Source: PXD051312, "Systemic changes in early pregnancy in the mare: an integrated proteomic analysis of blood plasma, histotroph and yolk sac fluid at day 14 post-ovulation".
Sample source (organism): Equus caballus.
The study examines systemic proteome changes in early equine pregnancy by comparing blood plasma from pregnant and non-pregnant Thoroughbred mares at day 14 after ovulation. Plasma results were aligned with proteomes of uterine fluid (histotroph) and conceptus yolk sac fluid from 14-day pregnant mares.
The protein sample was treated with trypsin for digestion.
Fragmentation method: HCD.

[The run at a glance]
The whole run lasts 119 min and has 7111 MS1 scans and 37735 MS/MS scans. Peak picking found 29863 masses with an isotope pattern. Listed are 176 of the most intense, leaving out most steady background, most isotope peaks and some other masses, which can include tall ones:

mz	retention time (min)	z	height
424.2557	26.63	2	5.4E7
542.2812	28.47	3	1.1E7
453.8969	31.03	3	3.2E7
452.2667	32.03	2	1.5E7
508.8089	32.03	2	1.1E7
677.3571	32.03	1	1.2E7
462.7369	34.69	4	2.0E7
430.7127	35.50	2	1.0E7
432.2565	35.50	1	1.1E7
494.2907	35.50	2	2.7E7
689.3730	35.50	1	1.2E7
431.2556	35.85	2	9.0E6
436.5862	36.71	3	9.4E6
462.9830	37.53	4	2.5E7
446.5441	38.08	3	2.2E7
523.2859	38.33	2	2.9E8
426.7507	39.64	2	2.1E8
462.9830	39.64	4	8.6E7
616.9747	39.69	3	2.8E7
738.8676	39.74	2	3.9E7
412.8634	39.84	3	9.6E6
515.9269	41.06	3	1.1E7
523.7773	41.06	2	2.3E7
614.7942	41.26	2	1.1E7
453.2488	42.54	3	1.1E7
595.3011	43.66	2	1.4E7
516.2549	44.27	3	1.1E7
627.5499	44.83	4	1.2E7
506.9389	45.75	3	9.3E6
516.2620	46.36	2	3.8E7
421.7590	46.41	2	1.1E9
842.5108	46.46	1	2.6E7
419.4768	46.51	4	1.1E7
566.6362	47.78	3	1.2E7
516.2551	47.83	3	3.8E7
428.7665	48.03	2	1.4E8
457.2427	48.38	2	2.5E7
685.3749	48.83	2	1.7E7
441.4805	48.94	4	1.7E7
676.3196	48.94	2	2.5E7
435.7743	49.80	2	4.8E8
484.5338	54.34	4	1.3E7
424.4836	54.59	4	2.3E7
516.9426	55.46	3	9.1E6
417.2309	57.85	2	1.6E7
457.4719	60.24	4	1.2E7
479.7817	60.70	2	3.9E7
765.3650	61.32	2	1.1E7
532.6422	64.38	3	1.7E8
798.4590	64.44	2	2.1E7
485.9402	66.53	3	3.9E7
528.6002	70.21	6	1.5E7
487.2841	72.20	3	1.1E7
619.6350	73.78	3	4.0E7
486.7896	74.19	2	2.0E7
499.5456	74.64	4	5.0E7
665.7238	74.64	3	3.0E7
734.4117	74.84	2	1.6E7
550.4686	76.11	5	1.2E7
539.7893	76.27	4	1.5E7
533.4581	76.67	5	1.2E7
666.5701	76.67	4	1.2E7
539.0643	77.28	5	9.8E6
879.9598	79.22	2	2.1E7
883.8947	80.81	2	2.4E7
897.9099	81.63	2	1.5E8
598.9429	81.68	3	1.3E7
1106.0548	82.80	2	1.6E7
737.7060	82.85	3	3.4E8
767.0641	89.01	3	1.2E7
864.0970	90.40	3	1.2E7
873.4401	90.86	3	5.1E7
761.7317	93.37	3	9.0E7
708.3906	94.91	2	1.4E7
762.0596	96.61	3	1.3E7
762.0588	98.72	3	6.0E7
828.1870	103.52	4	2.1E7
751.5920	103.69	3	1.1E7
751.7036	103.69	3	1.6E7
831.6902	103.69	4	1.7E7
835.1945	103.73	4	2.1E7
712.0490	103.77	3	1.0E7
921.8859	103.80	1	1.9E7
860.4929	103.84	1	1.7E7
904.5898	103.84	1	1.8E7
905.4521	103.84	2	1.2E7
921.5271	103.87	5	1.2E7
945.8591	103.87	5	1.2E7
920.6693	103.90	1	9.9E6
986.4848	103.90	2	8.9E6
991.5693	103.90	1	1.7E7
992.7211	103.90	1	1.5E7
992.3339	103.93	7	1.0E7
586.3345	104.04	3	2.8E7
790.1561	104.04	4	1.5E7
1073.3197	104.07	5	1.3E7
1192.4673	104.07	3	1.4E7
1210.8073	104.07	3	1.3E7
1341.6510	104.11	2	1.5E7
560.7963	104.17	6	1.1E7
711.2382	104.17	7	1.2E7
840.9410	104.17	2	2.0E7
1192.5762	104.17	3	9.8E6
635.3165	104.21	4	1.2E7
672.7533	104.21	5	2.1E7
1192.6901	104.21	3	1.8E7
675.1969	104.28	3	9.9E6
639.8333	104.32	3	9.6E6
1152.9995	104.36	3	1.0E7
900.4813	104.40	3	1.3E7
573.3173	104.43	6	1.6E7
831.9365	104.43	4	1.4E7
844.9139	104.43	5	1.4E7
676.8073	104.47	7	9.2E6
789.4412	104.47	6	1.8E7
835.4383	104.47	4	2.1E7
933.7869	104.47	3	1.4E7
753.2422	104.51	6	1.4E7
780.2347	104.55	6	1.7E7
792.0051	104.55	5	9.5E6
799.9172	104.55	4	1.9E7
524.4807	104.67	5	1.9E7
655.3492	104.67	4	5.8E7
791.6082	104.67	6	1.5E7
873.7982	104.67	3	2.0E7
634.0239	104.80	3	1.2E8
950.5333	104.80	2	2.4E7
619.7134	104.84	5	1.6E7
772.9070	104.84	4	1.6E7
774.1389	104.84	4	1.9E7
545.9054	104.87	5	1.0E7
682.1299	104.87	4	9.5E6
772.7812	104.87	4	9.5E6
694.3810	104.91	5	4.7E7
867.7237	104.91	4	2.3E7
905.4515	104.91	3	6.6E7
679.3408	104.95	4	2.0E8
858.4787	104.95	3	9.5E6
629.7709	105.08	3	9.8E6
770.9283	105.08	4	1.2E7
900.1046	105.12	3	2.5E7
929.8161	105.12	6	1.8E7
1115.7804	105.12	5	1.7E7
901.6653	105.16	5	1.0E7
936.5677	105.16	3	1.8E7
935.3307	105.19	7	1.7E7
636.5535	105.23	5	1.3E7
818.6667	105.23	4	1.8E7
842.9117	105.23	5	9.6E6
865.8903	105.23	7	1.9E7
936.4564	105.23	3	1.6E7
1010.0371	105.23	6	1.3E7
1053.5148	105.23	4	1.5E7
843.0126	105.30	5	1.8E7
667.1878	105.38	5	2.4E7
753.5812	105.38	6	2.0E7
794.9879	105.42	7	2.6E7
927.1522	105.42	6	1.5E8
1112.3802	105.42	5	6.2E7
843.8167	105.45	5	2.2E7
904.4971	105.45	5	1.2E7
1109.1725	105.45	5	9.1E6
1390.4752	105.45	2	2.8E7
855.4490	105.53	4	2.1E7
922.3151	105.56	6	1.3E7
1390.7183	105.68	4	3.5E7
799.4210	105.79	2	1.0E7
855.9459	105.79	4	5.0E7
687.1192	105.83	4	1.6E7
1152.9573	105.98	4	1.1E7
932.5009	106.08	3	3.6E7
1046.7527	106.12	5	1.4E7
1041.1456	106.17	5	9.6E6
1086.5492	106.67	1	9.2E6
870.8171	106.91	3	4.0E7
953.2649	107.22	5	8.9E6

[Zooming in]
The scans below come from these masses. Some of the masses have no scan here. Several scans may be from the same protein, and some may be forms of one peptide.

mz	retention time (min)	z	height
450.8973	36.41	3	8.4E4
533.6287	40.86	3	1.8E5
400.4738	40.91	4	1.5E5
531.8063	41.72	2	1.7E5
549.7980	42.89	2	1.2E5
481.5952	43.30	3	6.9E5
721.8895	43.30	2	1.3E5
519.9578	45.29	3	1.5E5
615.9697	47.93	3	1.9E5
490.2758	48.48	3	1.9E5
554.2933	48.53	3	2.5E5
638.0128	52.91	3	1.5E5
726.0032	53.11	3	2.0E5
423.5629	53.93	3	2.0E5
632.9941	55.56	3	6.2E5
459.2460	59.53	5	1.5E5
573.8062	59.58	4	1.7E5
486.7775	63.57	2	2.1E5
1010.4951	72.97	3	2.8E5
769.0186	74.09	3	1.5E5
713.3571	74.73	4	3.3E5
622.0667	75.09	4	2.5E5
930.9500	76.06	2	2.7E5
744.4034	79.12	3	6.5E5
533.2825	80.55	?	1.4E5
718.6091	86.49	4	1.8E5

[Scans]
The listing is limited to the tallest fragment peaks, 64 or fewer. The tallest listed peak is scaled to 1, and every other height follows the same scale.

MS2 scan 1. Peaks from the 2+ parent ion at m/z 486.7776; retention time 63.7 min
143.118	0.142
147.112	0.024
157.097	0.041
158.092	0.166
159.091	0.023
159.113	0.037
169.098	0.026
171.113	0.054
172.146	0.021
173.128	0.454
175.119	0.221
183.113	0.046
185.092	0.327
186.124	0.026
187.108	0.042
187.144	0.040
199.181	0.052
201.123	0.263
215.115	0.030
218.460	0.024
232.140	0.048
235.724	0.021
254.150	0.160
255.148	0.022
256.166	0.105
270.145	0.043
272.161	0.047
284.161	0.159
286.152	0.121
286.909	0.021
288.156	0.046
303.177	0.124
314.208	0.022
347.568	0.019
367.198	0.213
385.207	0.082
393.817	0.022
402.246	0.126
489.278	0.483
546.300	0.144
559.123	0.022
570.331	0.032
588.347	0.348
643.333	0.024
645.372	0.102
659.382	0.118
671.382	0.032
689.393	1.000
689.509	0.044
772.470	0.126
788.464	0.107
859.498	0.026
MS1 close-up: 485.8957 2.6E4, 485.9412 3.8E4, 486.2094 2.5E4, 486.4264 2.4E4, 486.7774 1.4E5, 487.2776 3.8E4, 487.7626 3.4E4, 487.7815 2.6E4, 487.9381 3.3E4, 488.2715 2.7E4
First choice: [Acetyl]-AAVTVSVAGR
Reliability: almost certain, 99%
Lower-ranked matches: nothing close
From: Myosin heavy chain 14 (MYH14, A0A9L0STC4)
Fragment ions:
| m/z | ion |
|---|---|
| 143.118 | AV-CO internal |
| 157.097 | a(2) |
| 158.092 | y(1)-NH3 |
| 159.113 | VS-CO internal |
| 169.098 | VS-H2O internal |
| 171.113 | AV internal |
| 173.128 | VT-CO internal |
| 175.119 | y(1) |
| 183.113 | VT-H2O internal |
| 185.092 | b(2) |
| 187.108 | VS internal |
| 201.123 | VT internal |
| 215.115 | y(2)-NH3 |
| 232.140 | y(2) |
| 254.150 | AVT-H2O internal |
| 256.166 | a(3) |
| 270.145 | TVS-H2O internal |
| 272.161 | AVT internal |
| 284.161 | b(3) |
| 286.152 | y(3)-NH3 |
| 288.156 | TVS internal |
| 303.177 | y(3) |
| 367.198 | b(4)-H2O |
| 385.207 | b(4) |
| 402.246 | y(4) |
| 489.278 | y(5) |
| 570.331 | y(6)-H2O |
| 588.347 | y(6) |
| 671.382 | y(7)-H2O |
| 689.393 | y(7) |
| 788.464 | y(8) |
| 859.498 | y(9) |

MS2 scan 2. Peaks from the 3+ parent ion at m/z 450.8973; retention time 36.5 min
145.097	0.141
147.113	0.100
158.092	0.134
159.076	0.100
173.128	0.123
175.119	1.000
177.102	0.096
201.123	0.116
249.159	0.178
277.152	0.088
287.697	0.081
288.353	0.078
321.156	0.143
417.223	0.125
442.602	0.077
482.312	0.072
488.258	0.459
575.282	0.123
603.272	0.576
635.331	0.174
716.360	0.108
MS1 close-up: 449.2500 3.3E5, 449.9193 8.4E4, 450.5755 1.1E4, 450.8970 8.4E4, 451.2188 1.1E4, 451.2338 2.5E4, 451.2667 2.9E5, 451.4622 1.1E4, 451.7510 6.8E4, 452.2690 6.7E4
First choice: TSREEIFAQNR
Reliability: almost certain, 99%
Lower-ranked matches: nothing close
From: Myosin heavy chain 14 (MYH14, A0A9L0STC4)
Fragment ions:
| m/z | ion |
|---|---|
| 158.092 | y(1)-NH3 |
| 175.119 | y(1) |
| 417.223 | y(3) |
| 488.258 | y(4) |
| 575.282 | a(5) |
| 603.272 | b(5) |
| 635.331 | y(5) |
| 716.360 | b(6) |

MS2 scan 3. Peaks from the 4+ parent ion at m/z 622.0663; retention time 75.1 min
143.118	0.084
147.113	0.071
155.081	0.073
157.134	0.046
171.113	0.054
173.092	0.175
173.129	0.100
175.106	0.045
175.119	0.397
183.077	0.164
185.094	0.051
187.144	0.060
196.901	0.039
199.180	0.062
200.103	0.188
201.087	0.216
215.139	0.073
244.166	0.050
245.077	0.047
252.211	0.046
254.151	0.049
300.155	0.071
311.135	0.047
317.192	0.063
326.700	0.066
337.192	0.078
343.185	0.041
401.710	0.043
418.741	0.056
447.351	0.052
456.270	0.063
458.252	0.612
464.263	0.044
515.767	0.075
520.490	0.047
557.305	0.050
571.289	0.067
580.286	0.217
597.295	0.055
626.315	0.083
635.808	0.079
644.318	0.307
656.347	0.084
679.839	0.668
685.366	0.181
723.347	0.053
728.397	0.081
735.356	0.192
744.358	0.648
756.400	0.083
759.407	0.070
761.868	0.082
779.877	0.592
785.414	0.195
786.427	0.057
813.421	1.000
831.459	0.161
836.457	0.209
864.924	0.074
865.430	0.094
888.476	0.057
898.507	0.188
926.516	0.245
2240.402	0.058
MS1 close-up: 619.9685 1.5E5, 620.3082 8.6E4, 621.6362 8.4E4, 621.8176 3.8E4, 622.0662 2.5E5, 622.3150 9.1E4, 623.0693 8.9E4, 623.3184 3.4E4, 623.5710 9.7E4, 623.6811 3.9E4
First choice: SLREAQAGLAEAQEDLEAERAAR at M+1
Reliability: almost certain, 99%
Lower-ranked matches: nothing close
From: Myosin heavy chain 14 (MYH14, A0A9L0STC4)
Fragment ions:
| m/z | ion |
|---|---|
| 143.118 | GL-CO internal |
| 171.113 | GL internal |
| 173.092 | EA-CO internal |
| 173.129 | a(2) |
| 175.119 | y(1) |
| 183.077 | EA-H2O internal |
| 200.103 | AQ internal |
| 201.087 | EA internal |
| 245.077 | ED internal |
| 317.192 | y(3) |
| 337.192 | y(6)^2+ |
| 343.185 | b(6)^2+ |
| 401.710 | y(7)^2+ |
| 456.270 | y(4)-NH3 |
| 458.252 | y(8)^2+ |
| 515.767 | y(9)^2+ |
| 557.305 | b(5) |
| 571.289 | y(10)-H2O^2+ |
| 580.286 | y(10)^2+ |
| 635.808 | y(11)-NH3^2+ |
| 644.318 | y(11)^2+ |
| 656.347 | y(6)-NH3 |
| 679.839 | y(12)^2+ |
| 685.366 | b(6) |
| 723.347 | b(20)^3+ |
| 735.356 | y(13)-H2O^2+ |
| 744.358 | y(13)^2+ |
| 756.400 | b(7) |
| 779.877 | y(14)^2+ |
| 813.421 | b(8) |
| 864.924 | y(16)^2+ |
| 865.430 | y(16)^2+ isotope |
| 898.507 | a(9) |
| 926.516 | b(9) |

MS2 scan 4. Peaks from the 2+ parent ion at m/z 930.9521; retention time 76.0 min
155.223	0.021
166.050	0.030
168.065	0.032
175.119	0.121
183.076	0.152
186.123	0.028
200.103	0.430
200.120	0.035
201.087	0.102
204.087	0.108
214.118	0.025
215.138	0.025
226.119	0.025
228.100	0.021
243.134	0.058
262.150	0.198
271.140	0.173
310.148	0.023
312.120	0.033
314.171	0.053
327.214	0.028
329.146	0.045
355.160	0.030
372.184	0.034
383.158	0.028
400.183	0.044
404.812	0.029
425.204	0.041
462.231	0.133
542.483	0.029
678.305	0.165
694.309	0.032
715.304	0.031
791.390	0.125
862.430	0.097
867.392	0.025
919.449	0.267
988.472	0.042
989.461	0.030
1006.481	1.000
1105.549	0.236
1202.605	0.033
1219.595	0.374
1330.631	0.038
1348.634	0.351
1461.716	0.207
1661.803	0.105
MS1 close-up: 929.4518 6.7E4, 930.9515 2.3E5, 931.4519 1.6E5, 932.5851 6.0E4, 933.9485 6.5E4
First choice: AQAELENVSGALSEAESR
Reliability: almost certain, 99%
Lower-ranked matches: nothing close
From: Myosin heavy chain 14 (MYH14, A0A9L0STC4)
Fragment ions:
| m/z | ion |
|---|---|
| 175.119 | y(1) |
| 183.076 | b(2)-NH3 |
| 186.123 | NV-CO internal |
| 200.103 | b(2) |
| 201.087 | AE internal |
| 214.118 | NV internal |
| 215.138 | EL-CO internal |
| 243.134 | EL internal |
| 262.150 | y(2) |
| 271.140 | b(3) |
| 314.171 | AEL internal |
| 329.146 | QAE internal |
| 383.158 | b(4)-NH3 |
| 400.183 | b(4) |
| 462.231 | y(4) |
| 678.305 | y(6) |
| 791.390 | y(7) |
| 862.430 | y(8) |
| 919.449 | y(9) |
| 988.472 | y(10)-H2O |
| 989.461 | y(10)-NH3 |
| 1006.481 | y(10) |
| 1105.549 | y(11) |
| 1219.595 | y(12) |
| 1330.631 | y(13)-H2O |
| 1348.634 | y(13) |
| 1461.716 | y(14) |
| 1661.803 | y(16) |

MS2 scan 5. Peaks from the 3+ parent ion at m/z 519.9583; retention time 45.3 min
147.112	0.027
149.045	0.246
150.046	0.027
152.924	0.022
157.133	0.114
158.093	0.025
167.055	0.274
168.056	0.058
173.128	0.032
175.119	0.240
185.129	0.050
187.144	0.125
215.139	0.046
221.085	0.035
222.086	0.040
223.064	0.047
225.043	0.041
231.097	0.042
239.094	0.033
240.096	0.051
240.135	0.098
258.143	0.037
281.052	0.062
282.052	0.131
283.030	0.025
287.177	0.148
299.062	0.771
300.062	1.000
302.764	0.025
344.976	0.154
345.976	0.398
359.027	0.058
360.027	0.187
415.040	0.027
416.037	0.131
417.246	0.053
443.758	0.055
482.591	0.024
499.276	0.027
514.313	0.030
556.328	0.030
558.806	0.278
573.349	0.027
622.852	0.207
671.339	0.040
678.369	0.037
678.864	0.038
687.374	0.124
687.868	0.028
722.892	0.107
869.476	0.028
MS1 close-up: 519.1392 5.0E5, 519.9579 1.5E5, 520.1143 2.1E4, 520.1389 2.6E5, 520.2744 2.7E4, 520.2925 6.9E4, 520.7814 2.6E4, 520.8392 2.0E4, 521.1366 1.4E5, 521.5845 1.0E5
First choice: LAEKTEVVDRLER
Reliability: almost certain, 99%
Lower-ranked matches: nothing close
From: Myosin heavy chain 14 (MYH14, A0A9L0STC4)
Fragment ions:
| m/z | ion |
|---|---|
| 157.133 | a(2) |
| 158.093 | y(1)-NH3 |
| 175.119 | y(1) |
| 185.129 | b(2) |
| 287.177 | y(4)^2+ |
| 417.246 | y(3) |
| 443.758 | y(7)^2+ |
| 499.276 | y(8)-H2O^2+ |
| 556.328 | y(4)-NH3 |
| 558.806 | y(9)^2+ |
| 573.349 | y(4) |
| 622.852 | y(10)^2+ |
| 671.339 | y(5)-NH3 |
| 678.369 | y(11)-H2O^2+ |
| 678.864 | y(11)-NH3^2+ |
| 687.374 | y(11)^2+ |
| 722.892 | y(12)^2+ |
| 869.476 | y(7)-NH3 |

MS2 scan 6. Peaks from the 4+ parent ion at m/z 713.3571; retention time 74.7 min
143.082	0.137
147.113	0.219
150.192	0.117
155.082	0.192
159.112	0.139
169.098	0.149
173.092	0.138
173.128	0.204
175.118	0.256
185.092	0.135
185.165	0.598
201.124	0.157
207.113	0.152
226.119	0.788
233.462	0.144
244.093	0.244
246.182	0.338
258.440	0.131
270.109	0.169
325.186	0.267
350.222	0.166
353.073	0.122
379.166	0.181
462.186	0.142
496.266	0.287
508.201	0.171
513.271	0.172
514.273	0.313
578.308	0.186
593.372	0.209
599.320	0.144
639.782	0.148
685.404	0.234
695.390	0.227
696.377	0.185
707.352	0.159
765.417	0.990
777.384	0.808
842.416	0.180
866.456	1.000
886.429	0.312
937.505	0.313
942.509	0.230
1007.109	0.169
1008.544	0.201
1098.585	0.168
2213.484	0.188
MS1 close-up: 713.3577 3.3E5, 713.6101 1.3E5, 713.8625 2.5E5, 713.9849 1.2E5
First choice: VIHKSYVDVNEEGTEAAAATGDSFIVK
Reliability: highly likely, 90%
Lower-ranked matches: nothing close
From: Serpin B7 (SERPINB11, F6YAV2)
Fragment ions:
| m/z | ion |
|---|---|
| 143.082 | AA internal |
| 147.113 | y(1) |
| 155.082 | AT-H2O internal |
| 173.092 | AT internal |
| 185.165 | a(2) |
| 244.093 | NE internal |
| 246.182 | y(2) |
| 350.222 | b(3) |
| 496.266 | y(10)-NH3^2+ |
| 578.308 | b(10)^2+ |
| 593.372 | y(5) |
| 707.352 | b(12)^2+ |
| 765.417 | y(7) |
| 777.384 | b(14)-H2O^2+ |
| 866.456 | y(8) |
| 886.429 | b(16)^2+ |
| 937.505 | y(9) |
| 942.509 | b(8) |
| 1008.544 | y(10) |

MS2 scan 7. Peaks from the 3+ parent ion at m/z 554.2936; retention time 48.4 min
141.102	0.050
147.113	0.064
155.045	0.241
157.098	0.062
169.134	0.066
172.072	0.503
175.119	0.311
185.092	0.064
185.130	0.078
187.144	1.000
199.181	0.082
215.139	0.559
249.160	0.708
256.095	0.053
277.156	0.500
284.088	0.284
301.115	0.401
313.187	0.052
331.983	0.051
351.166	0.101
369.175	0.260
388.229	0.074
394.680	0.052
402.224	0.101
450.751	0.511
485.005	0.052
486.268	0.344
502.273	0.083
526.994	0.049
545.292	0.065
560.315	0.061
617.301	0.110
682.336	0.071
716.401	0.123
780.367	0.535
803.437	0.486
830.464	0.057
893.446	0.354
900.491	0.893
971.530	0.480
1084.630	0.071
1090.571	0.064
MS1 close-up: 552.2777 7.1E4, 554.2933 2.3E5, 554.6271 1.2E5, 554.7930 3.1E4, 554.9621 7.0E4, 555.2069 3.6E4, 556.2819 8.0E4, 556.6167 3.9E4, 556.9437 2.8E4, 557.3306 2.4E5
First choice: GNEIYIAPSGVQKER
Reliability: almost certain, 99%
Lower-ranked matches: nothing close
From: Methylthioribulose-1-phosphate dehydratase (APIP, A0A9L0RFT4)
Fragment ions:
| m/z | ion |
|---|---|
| 155.045 | b(2)-NH3 |
| 157.098 | GV internal |
| 172.072 | b(2) |
| 175.119 | y(1) |
| 185.092 | PS internal |
| 185.130 | IA internal |
| 249.160 | IY-CO internal |
| 277.156 | IY internal |
| 284.088 | b(3)-NH3 |
| 301.115 | b(3) |
| 402.224 | y(7)^2+ |
| 450.751 | y(8)^2+ |
| 486.268 | y(9)^2+ |
| 560.315 | y(4) |
| 716.401 | y(6) |
| 803.437 | y(7) |
| 900.491 | y(8) |
| 971.530 | y(9) |

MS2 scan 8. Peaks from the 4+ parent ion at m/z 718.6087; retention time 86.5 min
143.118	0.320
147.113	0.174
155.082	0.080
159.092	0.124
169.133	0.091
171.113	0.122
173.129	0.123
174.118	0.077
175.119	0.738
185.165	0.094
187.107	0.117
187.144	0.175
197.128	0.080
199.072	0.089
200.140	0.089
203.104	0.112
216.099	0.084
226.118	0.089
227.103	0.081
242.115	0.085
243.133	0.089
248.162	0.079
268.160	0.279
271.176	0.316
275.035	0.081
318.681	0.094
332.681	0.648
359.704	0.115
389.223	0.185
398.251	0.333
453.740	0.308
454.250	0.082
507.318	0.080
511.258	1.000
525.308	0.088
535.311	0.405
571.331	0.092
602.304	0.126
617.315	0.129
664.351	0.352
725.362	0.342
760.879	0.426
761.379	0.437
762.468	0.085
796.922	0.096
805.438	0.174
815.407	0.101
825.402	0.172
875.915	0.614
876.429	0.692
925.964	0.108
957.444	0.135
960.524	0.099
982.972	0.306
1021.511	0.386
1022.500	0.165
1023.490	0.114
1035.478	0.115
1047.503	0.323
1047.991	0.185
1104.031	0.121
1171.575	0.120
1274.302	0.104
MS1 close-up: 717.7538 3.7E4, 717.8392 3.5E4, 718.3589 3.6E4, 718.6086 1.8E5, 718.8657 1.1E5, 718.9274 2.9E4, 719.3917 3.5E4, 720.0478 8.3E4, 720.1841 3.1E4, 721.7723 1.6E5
First choice: RLQHELEDVTEASESMNRELNTLR at M+1
Reliability: almost certain, 99%
Lower-ranked matches: nothing close
From: Myosin heavy chain 14 (MYH14, A0A9L0STC4)
Fragment ions:
| m/z | ion |
|---|---|
| 175.119 | y(1) |
| 216.099 | NT internal |
| 243.133 | EL internal |
| 268.160 | b(4)^2+ |
| 271.176 | y(2)-NH3 |
| 332.681 | b(5)^2+ |
| 389.223 | b(6)^2+ |
| 398.251 | b(3) |
| 453.740 | b(7)^2+ |
| 507.318 | a(4) |
| 511.258 | b(8)^2+ |
| 535.311 | b(4) |
| 602.304 | b(10)-H2O^2+ |
| 617.315 | y(10)^2+ |
| 664.351 | b(5) |
| 725.362 | y(12)^2+ |
| 760.879 | y(13)^2+ |
| 761.379 | y(13)^2+ isotope |
| 825.402 | y(14)^2+ |
| 875.915 | y(15)^2+ |
| 982.972 | y(17)^2+ |
| 1021.511 | b(8) |
| 1047.503 | y(18)^2+ |
| 1104.031 | y(19)^2+ |

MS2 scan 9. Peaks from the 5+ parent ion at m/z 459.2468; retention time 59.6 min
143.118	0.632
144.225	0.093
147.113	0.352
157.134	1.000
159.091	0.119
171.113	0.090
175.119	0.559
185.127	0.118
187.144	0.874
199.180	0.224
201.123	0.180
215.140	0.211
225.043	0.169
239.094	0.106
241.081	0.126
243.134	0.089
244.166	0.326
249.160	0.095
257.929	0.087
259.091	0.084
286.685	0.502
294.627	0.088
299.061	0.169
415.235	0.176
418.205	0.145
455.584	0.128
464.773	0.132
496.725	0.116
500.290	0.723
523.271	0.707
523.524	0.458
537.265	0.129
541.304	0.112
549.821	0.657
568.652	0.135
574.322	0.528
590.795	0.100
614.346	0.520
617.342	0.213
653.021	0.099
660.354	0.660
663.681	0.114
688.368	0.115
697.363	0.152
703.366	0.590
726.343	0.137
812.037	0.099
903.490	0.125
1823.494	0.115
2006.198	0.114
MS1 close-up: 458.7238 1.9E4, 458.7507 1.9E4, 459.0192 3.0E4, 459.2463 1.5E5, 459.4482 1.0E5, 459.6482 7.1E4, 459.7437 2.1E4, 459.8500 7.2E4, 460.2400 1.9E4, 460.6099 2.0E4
First choice: ALEEETRVHEVAVQELRQR
Reliability: almost certain, 99%
Lower-ranked matches: nothing close
From: Myosin heavy chain 14 (MYH14, A0A9L0STC4)
Fragment ions:
| m/z | ion |
|---|---|
| 143.118 | VA-CO internal |
| 157.134 | a(2) |
| 171.113 | VA internal |
| 175.119 | y(1) |
| 185.127 | b(2) |
| 215.140 | LE-CO internal |
| 241.081 | EE-H2O internal |
| 243.134 | LE internal |
| 259.091 | EE internal |
| 286.685 | y(4)^2+ |
| 415.235 | y(6)^2+ |
| 455.584 | y(11)^3+ |
| 464.773 | y(7)^2+ |
| 500.290 | y(8)^2+ |
| 541.304 | y(9)-NH3^2+ |
| 549.821 | y(9)^2+ |
| 574.322 | y(14)^3+ |
| 614.346 | y(10)^2+ |
| 617.342 | y(15)^3+ |
| 660.354 | y(16)^3+ |
| 703.366 | y(17)^3+ |

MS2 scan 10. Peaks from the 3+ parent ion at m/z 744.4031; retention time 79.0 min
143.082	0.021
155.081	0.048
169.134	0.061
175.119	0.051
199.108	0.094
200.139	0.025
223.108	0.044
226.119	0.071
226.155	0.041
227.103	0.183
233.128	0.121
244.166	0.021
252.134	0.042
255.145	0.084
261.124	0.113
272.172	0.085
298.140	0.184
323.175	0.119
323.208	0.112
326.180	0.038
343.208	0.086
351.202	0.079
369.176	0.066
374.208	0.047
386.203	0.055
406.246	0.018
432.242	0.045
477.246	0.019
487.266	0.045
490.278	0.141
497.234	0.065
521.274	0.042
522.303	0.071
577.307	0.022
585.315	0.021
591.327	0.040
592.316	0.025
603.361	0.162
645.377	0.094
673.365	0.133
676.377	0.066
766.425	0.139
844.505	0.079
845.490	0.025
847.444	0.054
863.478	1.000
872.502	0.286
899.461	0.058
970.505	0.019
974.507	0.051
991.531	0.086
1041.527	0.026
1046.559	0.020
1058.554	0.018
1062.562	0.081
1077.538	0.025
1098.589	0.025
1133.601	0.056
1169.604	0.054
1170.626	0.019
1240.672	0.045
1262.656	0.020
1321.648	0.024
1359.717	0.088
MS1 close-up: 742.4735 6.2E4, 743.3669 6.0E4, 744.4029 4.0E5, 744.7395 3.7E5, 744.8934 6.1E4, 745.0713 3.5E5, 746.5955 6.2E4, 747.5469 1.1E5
First choice: KAPPQPGPVPEAAQPYLFAPR
Reliability: almost certain, 99%
Lower-ranked matches: nothing close
From: Myosin heavy chain 14 (MYH14, A0A9L0STC4)
Fragment ions:
| m/z | ion |
|---|---|
| 143.082 | AA internal |
| 155.081 | PG internal |
| 175.119 | y(1) |
| 199.108 | PE-CO internal |
| 200.139 | b(2) |
| 226.119 | PQ internal |
| 227.103 | PE internal |
| 233.128 | PY-CO internal |
| 252.134 | PGP internal |
| 255.145 | y(2)-NH3 |
| 261.124 | PY internal |
| 272.172 | y(2) |
| 298.140 | PEA internal |
| 326.180 | y(3)-NH3 |
| 343.208 | y(3) |
| 351.202 | PGPV internal |
| 369.176 | PEAA internal |
| 374.208 | PYL internal |
| 432.242 | y(7)^2+ |
| 477.246 | PPQPG internal |
| 490.278 | y(4) |
| 497.234 | PEAAQ internal |
| 521.274 | PYLF internal |
| 522.303 | b(5) |
| 585.315 | b(12)^2+ |
| 592.316 | PYLFA internal |
| 603.361 | y(5) |
| 676.377 | b(7) |
| 766.425 | y(6) |
| 844.505 | a(9) |
| 863.478 | y(7) |
| 872.502 | b(9) |
| 974.507 | y(8)-NH3 |
| 991.531 | y(8) |
| 1062.562 | y(9) |
| 1098.589 | b(11) |
| 1133.601 | y(10) |
| 1240.672 | b(13) |
| 1262.656 | y(11) |
| 1359.717 | y(12) |

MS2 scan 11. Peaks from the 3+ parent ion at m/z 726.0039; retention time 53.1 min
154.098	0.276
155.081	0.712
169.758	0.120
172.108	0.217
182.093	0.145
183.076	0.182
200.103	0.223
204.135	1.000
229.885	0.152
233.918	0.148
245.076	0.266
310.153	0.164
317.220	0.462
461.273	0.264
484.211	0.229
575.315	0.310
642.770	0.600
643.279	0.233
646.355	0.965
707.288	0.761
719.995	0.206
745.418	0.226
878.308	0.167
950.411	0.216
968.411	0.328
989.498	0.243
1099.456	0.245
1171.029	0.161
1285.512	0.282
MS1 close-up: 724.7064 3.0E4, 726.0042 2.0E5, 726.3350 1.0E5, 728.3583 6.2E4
First choice: QAQQERDEMADEVANGSLGK
Reliability: highly likely, 90%
Lower-ranked matches: nothing close
From: Myosin heavy chain 14 (MYH14, A0A9L0STC4)
Fragment ions:
| m/z | ion |
|---|---|
| 172.108 | a(2) |
| 182.093 | b(2)-H2O |
| 183.076 | b(2)-NH3 |
| 200.103 | b(2) |
| 204.135 | y(2) |
| 245.076 | DE internal |
| 310.153 | b(3)-H2O |
| 317.220 | y(3) |
| 461.273 | y(5) |
| 484.211 | b(8)-H2O^2+ |
| 575.315 | y(6) |
| 642.770 | b(11)-H2O^2+ |
| 646.355 | y(7) |
| 707.288 | b(12)-H2O^2+ |
| 719.995 | precursor-H2O^3+ |
| 745.418 | y(8) |
| 968.411 | b(8)-NH3 |
| 989.498 | y(10) |
| 1099.456 | b(9)-NH3 |
| 1285.512 | b(11)-NH3 |

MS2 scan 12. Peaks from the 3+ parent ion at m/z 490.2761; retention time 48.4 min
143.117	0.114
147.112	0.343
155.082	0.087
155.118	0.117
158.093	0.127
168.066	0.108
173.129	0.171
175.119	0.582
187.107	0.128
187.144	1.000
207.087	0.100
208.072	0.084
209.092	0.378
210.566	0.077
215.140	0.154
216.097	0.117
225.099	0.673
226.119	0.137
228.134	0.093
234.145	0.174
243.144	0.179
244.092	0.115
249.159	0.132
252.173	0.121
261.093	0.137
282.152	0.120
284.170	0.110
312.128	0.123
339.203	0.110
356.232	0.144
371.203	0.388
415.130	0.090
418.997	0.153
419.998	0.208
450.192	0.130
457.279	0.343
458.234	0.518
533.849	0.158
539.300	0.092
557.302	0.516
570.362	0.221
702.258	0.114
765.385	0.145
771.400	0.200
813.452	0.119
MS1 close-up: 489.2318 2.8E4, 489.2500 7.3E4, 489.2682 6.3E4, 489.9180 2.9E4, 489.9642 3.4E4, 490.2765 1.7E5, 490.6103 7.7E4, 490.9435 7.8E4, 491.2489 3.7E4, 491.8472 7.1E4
First choice: NKITLQDVVSHSK
Reliability: almost certain, 99%
Lower-ranked matches: nothing close
From: Ras GTPase-activating-like protein IQGAP1 (IQGAP1, A0A3Q2HXB2)
Fragment ions:
| m/z | ion |
|---|---|
| 147.112 | y(1) |
| 226.119 | b(2)-NH3 |
| 234.145 | y(2) |
| 243.144 | b(2) |
| 312.128 | SHS internal |
| 339.203 | b(3)-NH3 |
| 356.232 | b(3) |
| 371.203 | y(3) |
| 457.279 | b(4) |
| 458.234 | y(4) |
| 539.300 | y(5)-H2O |
| 557.302 | y(5) |
| 570.362 | b(5) |
| 771.400 | y(7) |
| 813.452 | b(7) |

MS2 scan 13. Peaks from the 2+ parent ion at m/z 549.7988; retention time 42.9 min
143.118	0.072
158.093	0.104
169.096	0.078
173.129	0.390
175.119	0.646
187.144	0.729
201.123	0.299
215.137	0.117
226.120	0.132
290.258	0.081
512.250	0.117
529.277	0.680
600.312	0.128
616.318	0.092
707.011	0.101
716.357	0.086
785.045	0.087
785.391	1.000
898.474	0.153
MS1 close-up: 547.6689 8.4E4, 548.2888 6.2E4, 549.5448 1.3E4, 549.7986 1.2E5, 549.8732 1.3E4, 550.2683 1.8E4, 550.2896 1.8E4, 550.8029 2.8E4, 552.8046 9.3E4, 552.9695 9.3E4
First choice: LSIGQAPQER
Reliability: almost certain, 99%
Lower-ranked matches: nothing close
From: Synaptotagmin-like protein 1 (SYTL1, A0A3Q2H262)
Fragment ions:
| m/z | ion |
|---|---|
| 158.093 | y(1)-NH3 |
| 169.096 | AP internal |
| 173.129 | a(2) |
| 175.119 | y(1) |
| 201.123 | b(2) |
| 226.120 | PQ internal |
| 512.250 | y(4)-NH3 |
| 529.277 | y(4) |
| 600.312 | y(5) |
| 785.391 | y(7) |
| 898.474 | y(8) |

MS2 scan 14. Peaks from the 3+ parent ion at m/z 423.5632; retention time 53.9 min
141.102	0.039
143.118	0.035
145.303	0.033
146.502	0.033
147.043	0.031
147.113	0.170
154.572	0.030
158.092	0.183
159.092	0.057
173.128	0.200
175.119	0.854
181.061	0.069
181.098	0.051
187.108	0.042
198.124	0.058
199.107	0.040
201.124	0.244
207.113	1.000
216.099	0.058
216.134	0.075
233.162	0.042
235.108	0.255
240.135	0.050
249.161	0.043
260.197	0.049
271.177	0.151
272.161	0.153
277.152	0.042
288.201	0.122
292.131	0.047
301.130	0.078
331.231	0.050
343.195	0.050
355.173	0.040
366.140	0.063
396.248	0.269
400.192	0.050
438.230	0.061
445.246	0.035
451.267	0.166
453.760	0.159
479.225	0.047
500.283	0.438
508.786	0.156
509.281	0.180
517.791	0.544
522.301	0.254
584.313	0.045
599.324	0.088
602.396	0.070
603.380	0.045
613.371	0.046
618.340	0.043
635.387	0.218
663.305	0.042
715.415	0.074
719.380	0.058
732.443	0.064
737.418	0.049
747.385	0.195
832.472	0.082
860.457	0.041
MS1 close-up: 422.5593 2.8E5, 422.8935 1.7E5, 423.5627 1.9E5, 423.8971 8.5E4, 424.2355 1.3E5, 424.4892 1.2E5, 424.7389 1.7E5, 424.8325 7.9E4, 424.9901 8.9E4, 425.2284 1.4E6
First choice: AYQDRLAYLR
Reliability: almost certain, 99%
Lower-ranked matches: nothing close
From: Ras GTPase-activating-like protein IQGAP1 (IQGAP1, A0A3Q2HXB2)
Fragment ions:
| m/z | ion |
|---|---|
| 158.092 | y(1)-NH3 |
| 175.119 | y(1) |
| 207.113 | a(2) |
| 235.108 | b(2) |
| 249.161 | YL-CO internal |
| 271.177 | y(2)-NH3 |
| 277.152 | YL internal |
| 288.201 | y(2) |
| 292.131 | YQ internal |
| 396.248 | y(6)^2+ |
| 400.192 | QDR internal |
| 445.246 | y(7)-NH3^2+ |
| 451.267 | y(3) |
| 453.760 | y(7)^2+ |
| 508.786 | y(8)-H2O^2+ |
| 509.281 | y(8)-NH3^2+ |
| 517.791 | y(8)^2+ |
| 522.301 | y(4) |
| 599.324 | y(9)^2+ |
| 635.387 | y(5) |
| 719.380 | a(6) |
| 747.385 | b(6) |

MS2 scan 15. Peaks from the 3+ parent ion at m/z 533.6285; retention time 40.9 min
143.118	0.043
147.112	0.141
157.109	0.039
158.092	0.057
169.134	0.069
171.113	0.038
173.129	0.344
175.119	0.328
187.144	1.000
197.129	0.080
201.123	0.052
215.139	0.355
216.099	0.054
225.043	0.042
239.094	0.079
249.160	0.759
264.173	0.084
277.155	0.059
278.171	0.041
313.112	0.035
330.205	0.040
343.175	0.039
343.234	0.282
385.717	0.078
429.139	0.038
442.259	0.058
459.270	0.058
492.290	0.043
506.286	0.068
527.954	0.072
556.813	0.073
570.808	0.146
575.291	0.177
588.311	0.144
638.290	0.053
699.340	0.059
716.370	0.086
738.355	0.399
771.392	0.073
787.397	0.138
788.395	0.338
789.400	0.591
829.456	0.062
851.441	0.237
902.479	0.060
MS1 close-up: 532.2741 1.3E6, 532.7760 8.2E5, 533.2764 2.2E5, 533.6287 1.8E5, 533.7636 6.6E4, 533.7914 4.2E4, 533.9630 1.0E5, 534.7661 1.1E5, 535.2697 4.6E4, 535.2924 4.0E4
First choice: RRLESQLQEVQGR
Reliability: almost certain, 99%
Lower-ranked matches: nothing close
From: Myosin heavy chain 14 (MYH14, A0A9L0STC4)
Fragment ions:
| m/z | ion |
|---|---|
| 157.109 | b(2)^2+ |
| 158.092 | y(1)-NH3 |
| 175.119 | y(1) |
| 278.171 | b(4)^2+ |
| 343.175 | y(3)-NH3 |
| 385.717 | b(6)^2+ |
| 442.259 | b(7)^2+ |
| 459.270 | y(4) |
| 506.286 | b(8)^2+ |
| 527.954 | precursor-NH3^3+ |
| 570.808 | b(9)^2+ |
| 588.311 | y(5) |
| 699.340 | y(6)-NH3 |
| 716.370 | y(6) |
| 829.456 | y(7) |

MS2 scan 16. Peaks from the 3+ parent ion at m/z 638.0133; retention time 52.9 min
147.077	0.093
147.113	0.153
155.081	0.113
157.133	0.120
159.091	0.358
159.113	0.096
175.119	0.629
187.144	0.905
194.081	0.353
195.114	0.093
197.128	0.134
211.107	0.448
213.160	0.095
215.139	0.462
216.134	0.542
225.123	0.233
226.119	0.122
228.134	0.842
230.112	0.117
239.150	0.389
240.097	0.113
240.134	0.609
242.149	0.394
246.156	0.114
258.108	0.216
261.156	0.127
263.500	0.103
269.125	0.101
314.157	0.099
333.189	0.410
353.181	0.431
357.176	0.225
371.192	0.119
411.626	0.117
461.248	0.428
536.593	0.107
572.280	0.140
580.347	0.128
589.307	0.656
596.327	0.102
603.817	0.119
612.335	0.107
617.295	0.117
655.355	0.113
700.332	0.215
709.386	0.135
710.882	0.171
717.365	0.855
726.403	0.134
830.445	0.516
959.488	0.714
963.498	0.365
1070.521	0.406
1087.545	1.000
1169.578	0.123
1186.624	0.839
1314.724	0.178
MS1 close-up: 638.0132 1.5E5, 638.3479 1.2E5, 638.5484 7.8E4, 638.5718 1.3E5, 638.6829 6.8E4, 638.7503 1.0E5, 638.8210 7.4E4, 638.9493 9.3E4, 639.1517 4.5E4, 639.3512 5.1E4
First choice: VQELQKVQELQQQSAR
Reliability: almost certain, 99%
Lower-ranked matches: nothing close
From: Myosin heavy chain 14 (MYH14, A0A9L0STC4)
Fragment ions:
| m/z | ion |
|---|---|
| 175.119 | y(1) |
| 211.107 | b(2)-NH3 |
| 228.134 | b(2) |
| 230.112 | QE-CO internal |
| 240.097 | QE-H2O internal |
| 242.149 | LQ internal |
| 246.156 | y(2) |
| 258.108 | QE internal |
| 333.189 | y(3) |
| 353.181 | QEL-H2O internal |
| 357.176 | b(3) |
| 371.192 | QEL internal |
| 461.248 | y(4) |
| 572.280 | y(5)-NH3 |
| 589.307 | y(5) |
| 700.332 | y(6)-NH3 |
| 709.386 | b(6)-NH3 |
| 717.365 | y(6) |
| 726.403 | b(6) |
| 830.445 | y(7) |
| 959.488 | y(8) |
| 1070.521 | y(9)-NH3 |
| 1087.545 | y(9) |
| 1169.578 | y(10)-NH3 |
| 1186.624 | y(10) |
| 1314.724 | y(11) |

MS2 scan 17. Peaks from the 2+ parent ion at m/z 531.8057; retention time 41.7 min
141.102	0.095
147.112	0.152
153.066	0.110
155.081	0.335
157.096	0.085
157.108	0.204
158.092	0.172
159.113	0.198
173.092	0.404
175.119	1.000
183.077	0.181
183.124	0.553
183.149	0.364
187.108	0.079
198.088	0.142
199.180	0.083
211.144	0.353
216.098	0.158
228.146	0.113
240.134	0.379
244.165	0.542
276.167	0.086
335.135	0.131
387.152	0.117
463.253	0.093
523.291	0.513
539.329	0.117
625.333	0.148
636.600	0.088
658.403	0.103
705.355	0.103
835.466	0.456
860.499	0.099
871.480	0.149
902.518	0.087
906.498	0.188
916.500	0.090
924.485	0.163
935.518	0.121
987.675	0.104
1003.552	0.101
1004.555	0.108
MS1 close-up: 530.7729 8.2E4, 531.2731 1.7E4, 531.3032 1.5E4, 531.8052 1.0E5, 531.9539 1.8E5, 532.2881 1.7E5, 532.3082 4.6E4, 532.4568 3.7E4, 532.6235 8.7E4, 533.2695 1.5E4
First choice: RAPLTFTTR
Reliability: highly likely, 95%
Lower-ranked matches: nothing close
From: Myosin heavy chain 14 (MYH14, A0A9L0STC4)
Fragment ions:
| m/z | ion |
|---|---|
| 157.108 | y(1)-H2O |
| 158.092 | y(1)-NH3 |
| 175.119 | y(1) |
| 228.146 | b(2) |
| 276.167 | y(2) |
| 463.253 | LTFT internal |
| 523.291 | precursor-NH3^2+ |
| 539.329 | b(5) |
| 625.333 | y(5) |
| 835.466 | y(7) |
| 906.498 | y(8) |

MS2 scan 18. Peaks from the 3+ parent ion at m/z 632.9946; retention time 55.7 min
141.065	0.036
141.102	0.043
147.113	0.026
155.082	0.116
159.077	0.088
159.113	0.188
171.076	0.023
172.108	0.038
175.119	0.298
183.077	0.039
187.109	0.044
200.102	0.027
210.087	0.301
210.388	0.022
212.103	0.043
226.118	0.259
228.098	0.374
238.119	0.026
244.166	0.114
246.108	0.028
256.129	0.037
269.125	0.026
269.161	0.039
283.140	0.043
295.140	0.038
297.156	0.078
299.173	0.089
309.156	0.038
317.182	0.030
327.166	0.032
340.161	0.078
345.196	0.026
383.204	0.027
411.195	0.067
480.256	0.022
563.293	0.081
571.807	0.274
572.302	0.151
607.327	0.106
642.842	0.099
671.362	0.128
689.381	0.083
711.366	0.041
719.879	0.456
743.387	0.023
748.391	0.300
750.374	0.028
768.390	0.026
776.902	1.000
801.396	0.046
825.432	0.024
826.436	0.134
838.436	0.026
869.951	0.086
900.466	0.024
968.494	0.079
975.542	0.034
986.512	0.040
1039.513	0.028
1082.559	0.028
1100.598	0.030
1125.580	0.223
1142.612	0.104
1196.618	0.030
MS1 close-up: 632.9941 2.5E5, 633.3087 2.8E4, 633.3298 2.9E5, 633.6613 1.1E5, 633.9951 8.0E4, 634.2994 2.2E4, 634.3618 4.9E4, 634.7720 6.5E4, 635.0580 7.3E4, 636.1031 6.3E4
First choice: ASSVGGPGAAPQVEWTARR
Reliability: almost certain, 99%
Lower-ranked matches: nothing close
From: Myosin heavy chain 14 (MYH14, A0A9L0STC4)
Fragment ions:
| m/z | ion |
|---|---|
| 141.065 | b(2)-H2O |
| 155.082 | GP internal |
| 159.077 | b(2) |
| 159.113 | SV-CO internal |
| 175.119 | y(1) |
| 187.109 | SV internal |
| 200.102 | GAA internal |
| 212.103 | GGP internal |
| 226.118 | PQ internal |
| 228.098 | b(3)-H2O |
| 246.108 | b(3) |
| 269.125 | GGPG internal |
| 283.140 | GPGA internal |
| 297.156 | APQ internal |
| 327.166 | b(4)-H2O |
| 345.196 | y(5)^2+ |
| 563.293 | y(9)-NH3^2+ |
| 571.807 | y(9)^2+ |
| 607.327 | y(10)^2+ |
| 642.842 | y(11)^2+ |
| 671.362 | y(12)^2+ |
| 689.381 | y(5) |
| 711.366 | y(13)-NH3^2+ |
| 719.879 | y(13)^2+ |
| 748.391 | y(14)^2+ |
| 768.390 | y(15)-NH3^2+ |
| 776.902 | y(15)^2+ |
| 801.396 | y(6)-NH3 |
| 826.436 | y(16)^2+ |
| 869.951 | y(17)^2+ |
| 900.466 | y(7)-NH3 |
| 1125.580 | y(9)-NH3 |
| 1142.612 | y(9) |
| 1196.618 | y(10)-NH3 |

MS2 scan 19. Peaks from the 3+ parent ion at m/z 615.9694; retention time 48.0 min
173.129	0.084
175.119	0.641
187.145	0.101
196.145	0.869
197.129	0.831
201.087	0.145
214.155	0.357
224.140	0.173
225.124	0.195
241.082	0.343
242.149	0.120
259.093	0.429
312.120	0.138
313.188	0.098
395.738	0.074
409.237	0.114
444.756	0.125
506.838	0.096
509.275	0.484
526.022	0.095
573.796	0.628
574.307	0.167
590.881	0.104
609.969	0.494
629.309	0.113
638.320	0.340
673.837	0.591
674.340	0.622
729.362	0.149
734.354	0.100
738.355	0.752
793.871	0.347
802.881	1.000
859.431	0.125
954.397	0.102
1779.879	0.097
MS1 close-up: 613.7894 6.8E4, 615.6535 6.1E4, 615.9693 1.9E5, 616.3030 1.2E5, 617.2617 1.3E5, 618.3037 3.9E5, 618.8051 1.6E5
First choice: QLEEAEEEASRAQTVR
Reliability: almost certain, 99%
Lower-ranked matches: nothing close
From: Myosin heavy chain 14 (MYH14, A0A9L0STC4)
Fragment ions:
| m/z | ion |
|---|---|
| 175.119 | y(1) |
| 201.087 | EA internal |
| 214.155 | a(2) |
| 224.140 | b(2)-H2O |
| 225.124 | b(2)-NH3 |
| 241.082 | EE-H2O internal |
| 242.149 | b(2) |
| 259.093 | EE internal |
| 409.237 | y(7)^2+ |
| 444.756 | y(8)^2+ |
| 509.275 | y(9)^2+ |
| 573.796 | y(10)^2+ |
| 609.969 | precursor-H2O^3+ |
| 629.309 | y(11)-H2O^2+ |
| 638.320 | y(11)^2+ |
| 673.837 | y(12)^2+ |
| 674.340 | y(12)^2+ isotope |
| 729.362 | y(13)-H2O^2+ |
| 738.355 | y(13)^2+ |
| 793.871 | y(14)-H2O^2+ |
| 802.881 | y(14)^2+ |
| 859.431 | y(15)^2+ |

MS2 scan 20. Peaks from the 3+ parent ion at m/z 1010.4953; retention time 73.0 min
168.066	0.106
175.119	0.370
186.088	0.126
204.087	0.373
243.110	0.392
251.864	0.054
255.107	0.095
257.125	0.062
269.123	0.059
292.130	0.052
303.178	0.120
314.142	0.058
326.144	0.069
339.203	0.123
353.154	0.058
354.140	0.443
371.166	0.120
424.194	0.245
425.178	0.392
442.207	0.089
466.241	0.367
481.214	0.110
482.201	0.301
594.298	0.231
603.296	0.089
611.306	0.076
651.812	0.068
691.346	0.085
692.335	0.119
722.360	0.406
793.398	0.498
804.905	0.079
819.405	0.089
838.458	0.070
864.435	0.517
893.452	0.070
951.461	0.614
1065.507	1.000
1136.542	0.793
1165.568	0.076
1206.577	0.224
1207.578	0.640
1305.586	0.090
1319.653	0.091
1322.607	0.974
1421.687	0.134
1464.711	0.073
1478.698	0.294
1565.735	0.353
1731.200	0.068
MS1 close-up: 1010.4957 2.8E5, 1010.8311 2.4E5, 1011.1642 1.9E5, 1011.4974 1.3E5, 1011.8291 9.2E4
First choice: QGGQAGPLQKEELQSGVDAANSAAQQYQR
Reliability: almost certain, 99%
Lower-ranked matches: nothing close
From: Ras GTPase-activating-like protein IQGAP1 (IQGAP1, A0A3Q2HXB2)
Fragment ions:
| m/z | ion |
|---|---|
| 175.119 | y(1) |
| 186.088 | b(2) |
| 243.110 | b(3) |
| 257.125 | QQ internal |
| 292.130 | QY internal |
| 303.178 | y(2) |
| 339.203 | PLQ internal |
| 353.154 | b(4)-H2O |
| 354.140 | b(4)-NH3 |
| 371.166 | b(4) |
| 424.194 | b(5)-H2O |
| 425.178 | b(5)-NH3 |
| 442.207 | b(5) |
| 466.241 | y(3) |
| 481.214 | b(6)-H2O |
| 482.201 | b(6)-NH3 |
| 594.298 | y(4) |
| 603.296 | b(12)-H2O^2+ |
| 691.346 | b(8)-H2O |
| 692.335 | b(8)-NH3 |
| 722.360 | y(5) |
| 793.398 | y(6) |
| 804.905 | b(16)^2+ |
| 819.405 | b(9)-H2O |
| 864.435 | y(7) |
| 951.461 | y(8) |
| 1065.507 | y(9) |
| 1136.542 | y(10) |
| 1206.577 | b(12)-NH3 |
| 1207.578 | y(11) |
| 1305.586 | y(12)-NH3 |
| 1319.653 | b(13)-NH3 |
| 1322.607 | y(12) |
| 1421.687 | y(13) |
| 1478.698 | y(14) |
| 1565.735 | y(15) |

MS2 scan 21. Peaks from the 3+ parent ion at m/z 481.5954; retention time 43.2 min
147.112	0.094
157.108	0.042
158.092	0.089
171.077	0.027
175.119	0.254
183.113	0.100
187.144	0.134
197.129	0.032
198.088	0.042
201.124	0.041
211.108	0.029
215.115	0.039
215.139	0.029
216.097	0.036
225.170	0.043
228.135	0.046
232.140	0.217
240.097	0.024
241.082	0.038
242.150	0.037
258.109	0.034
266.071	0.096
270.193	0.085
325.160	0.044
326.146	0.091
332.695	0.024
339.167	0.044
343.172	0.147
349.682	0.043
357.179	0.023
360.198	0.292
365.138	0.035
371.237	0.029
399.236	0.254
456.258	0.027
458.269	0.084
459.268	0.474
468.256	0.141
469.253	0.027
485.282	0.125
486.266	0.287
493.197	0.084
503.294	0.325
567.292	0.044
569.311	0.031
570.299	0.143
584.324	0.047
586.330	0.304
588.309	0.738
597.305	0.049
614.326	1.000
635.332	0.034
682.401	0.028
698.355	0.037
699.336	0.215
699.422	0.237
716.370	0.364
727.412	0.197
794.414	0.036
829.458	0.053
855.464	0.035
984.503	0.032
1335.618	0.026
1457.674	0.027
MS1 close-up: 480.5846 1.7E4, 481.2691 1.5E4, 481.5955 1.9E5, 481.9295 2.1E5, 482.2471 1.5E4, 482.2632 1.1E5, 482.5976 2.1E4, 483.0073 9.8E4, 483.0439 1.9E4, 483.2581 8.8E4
Relative to scan 15, this peptide measures about 156.10 Da lighter. The peaks in common include that scan's y(1), y(4), y(5), y(6) and y(7).
First choice: RLESQLQEVQGR
Reliability: almost certain, 99%
Lower-ranked matches: nothing close
From: Myosin heavy chain 14 (MYH14, A0A9L0STC4)
Fragment ions:
| m/z | ion |
|---|---|
| 157.108 | y(1)-H2O |
| 158.092 | y(1)-NH3 |
| 175.119 | y(1) |
| 198.088 | SQ-H2O internal |
| 215.115 | y(2)-NH3 |
| 216.097 | SQ internal |
| 228.135 | VQ internal |
| 232.140 | y(2) |
| 240.097 | QE-H2O internal |
| 242.150 | QL internal |
| 258.109 | QE internal |
| 270.193 | b(2) |
| 339.167 | QEV-H2O internal |
| 343.172 | y(3)-NH3 |
| 349.682 | y(6)-H2O^2+ |
| 357.179 | QEV internal |
| 360.198 | y(3) |
| 371.237 | a(3) |
| 399.236 | b(3) |
| 458.269 | a(4) |
| 459.268 | y(4) |
| 468.256 | b(4)-H2O |
| 486.266 | b(4) |
| 570.299 | y(5)-H2O |
| 586.330 | a(5) |
| 588.309 | y(5) |
| 597.305 | b(5)-NH3 |
| 614.326 | b(5) |
| 698.355 | y(6)-H2O |
| 699.336 | y(6)-NH3 |
| 716.370 | y(6) |
| 727.412 | b(6) |
| 829.458 | y(7) |
| 855.464 | b(7) |
| 984.503 | b(8) |

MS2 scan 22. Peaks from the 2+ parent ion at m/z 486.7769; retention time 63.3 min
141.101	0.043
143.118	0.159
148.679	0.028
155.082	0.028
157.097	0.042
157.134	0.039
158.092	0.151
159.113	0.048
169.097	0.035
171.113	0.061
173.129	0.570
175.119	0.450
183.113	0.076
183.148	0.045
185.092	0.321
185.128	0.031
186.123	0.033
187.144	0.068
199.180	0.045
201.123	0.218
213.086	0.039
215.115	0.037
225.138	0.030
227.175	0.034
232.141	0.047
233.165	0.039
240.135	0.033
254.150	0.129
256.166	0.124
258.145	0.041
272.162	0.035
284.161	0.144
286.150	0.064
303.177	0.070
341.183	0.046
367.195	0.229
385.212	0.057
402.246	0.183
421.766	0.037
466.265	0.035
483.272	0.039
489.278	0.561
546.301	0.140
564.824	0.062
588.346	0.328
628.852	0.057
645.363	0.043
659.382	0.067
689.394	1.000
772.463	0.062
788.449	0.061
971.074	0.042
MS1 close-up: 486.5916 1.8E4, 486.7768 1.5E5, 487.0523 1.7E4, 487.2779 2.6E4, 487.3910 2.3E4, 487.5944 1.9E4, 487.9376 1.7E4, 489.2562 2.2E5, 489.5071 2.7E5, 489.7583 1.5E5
Same precursor as scan 1 and at about the same time. Recurring here: scan 1's b(4), y(1), y(2), y(3), y(4), y(5), y(6) and y(7).
First choice: [Acetyl]-AAVTVSVAGR
Reliability: almost certain, 99%
Lower-ranked matches: nothing close
From: Myosin heavy chain 14 (MYH14, A0A9L0STC4)
Fragment ions:
| m/z | ion |
|---|---|
| 143.118 | AV-CO internal |
| 157.097 | a(2) |
| 158.092 | y(1)-NH3 |
| 171.113 | AV internal |
| 173.129 | VT-CO internal |
| 175.119 | y(1) |
| 183.113 | VT-H2O internal |
| 185.092 | b(2) |
| 201.123 | VT internal |
| 215.115 | y(2)-NH3 |
| 232.141 | y(2) |
| 240.135 | SVA-H2O internal |
| 254.150 | AVT-H2O internal |
| 256.166 | a(3) |
| 258.145 | SVA internal |
| 272.162 | AVT internal |
| 284.161 | b(3) |
| 286.150 | y(3)-NH3 |
| 303.177 | y(3) |
| 367.195 | b(4)-H2O |
| 385.212 | b(4) |
| 402.246 | y(4) |
| 466.265 | b(5)-H2O |
| 489.278 | y(5) |
| 588.346 | y(6) |
| 689.394 | y(7) |

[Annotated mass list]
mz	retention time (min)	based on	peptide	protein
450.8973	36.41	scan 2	TSREEIFAQNR	MYH14
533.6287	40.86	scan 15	RRLESQLQEVQGR	MYH14
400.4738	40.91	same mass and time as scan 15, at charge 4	RRLESQLQEVQGR	MYH14
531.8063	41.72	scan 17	RAPLTFTTR	MYH14
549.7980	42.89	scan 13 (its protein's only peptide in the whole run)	LSIGQAPQER	SYTL1 (rests on one peptide)
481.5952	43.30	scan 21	RLESQLQEVQGR	MYH14
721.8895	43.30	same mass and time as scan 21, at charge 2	RLESQLQEVQGR	MYH14
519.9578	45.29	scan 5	LAEKTEVVDRLER	MYH14
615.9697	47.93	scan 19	QLEEAEEEASRAQTVR	MYH14
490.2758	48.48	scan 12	NKITLQDVVSHSK	IQGAP1
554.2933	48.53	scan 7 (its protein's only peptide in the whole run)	GNEIYIAPSGVQKER	APIP (rests on one peptide)
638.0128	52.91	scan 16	VQELQKVQELQQQSAR	MYH14
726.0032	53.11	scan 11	QAQQERDEMADEVANGSLGK	MYH14
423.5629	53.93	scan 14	AYQDRLAYLR	IQGAP1
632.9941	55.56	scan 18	ASSVGGPGAAPQVEWTARR	MYH14
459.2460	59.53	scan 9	ALEEETRVHEVAVQELRQR	MYH14
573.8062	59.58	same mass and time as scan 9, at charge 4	ALEEETRVHEVAVQELRQR	MYH14
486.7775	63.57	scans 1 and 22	[Acetyl]-AAVTVSVAGR	MYH14
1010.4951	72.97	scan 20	QGGQAGPLQKEELQSGVDAANSAAQQYQR	IQGAP1
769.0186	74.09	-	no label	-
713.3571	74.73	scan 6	VIHKSYVDVNEEGTEAAAATGDSFIVK	SERPINB11
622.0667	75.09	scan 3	SLREAQAGLAEAQEDLEAERAAR at M+1	MYH14
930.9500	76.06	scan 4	AQAELENVSGALSEAESR	MYH14
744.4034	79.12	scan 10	KAPPQPGPVPEAAQPYLFAPR	MYH14
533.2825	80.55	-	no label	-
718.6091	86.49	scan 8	RLQHELEDVTEASESMNRELNTLR at M+1	MYH14

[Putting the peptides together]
- Scans 1, 2, 3, 4, 5, 8, 9, 10, 11, 15, 16, 17, 18, 19, 21 and 22: 15 peptides of Myosin heavy chain 14 (MYH14, A0A9L0STC4). These scans cover residues 83-132, 961-976, 1215-1237, 1285-1303, 1358-1370, 1388-1405, 1511-1523, 1769-1779, 1808-1827, 1988-2003, 2005-2028 and 2033-2041 of its 2081 residues.
- Scans 12, 14 and 20: 3 peptides of Ras GTPase-activating-like protein IQGAP1 (IQGAP1, A0A3Q2HXB2). These scans cover residues 551-579, 986-995 and 1115-1127 of its 1849 residues.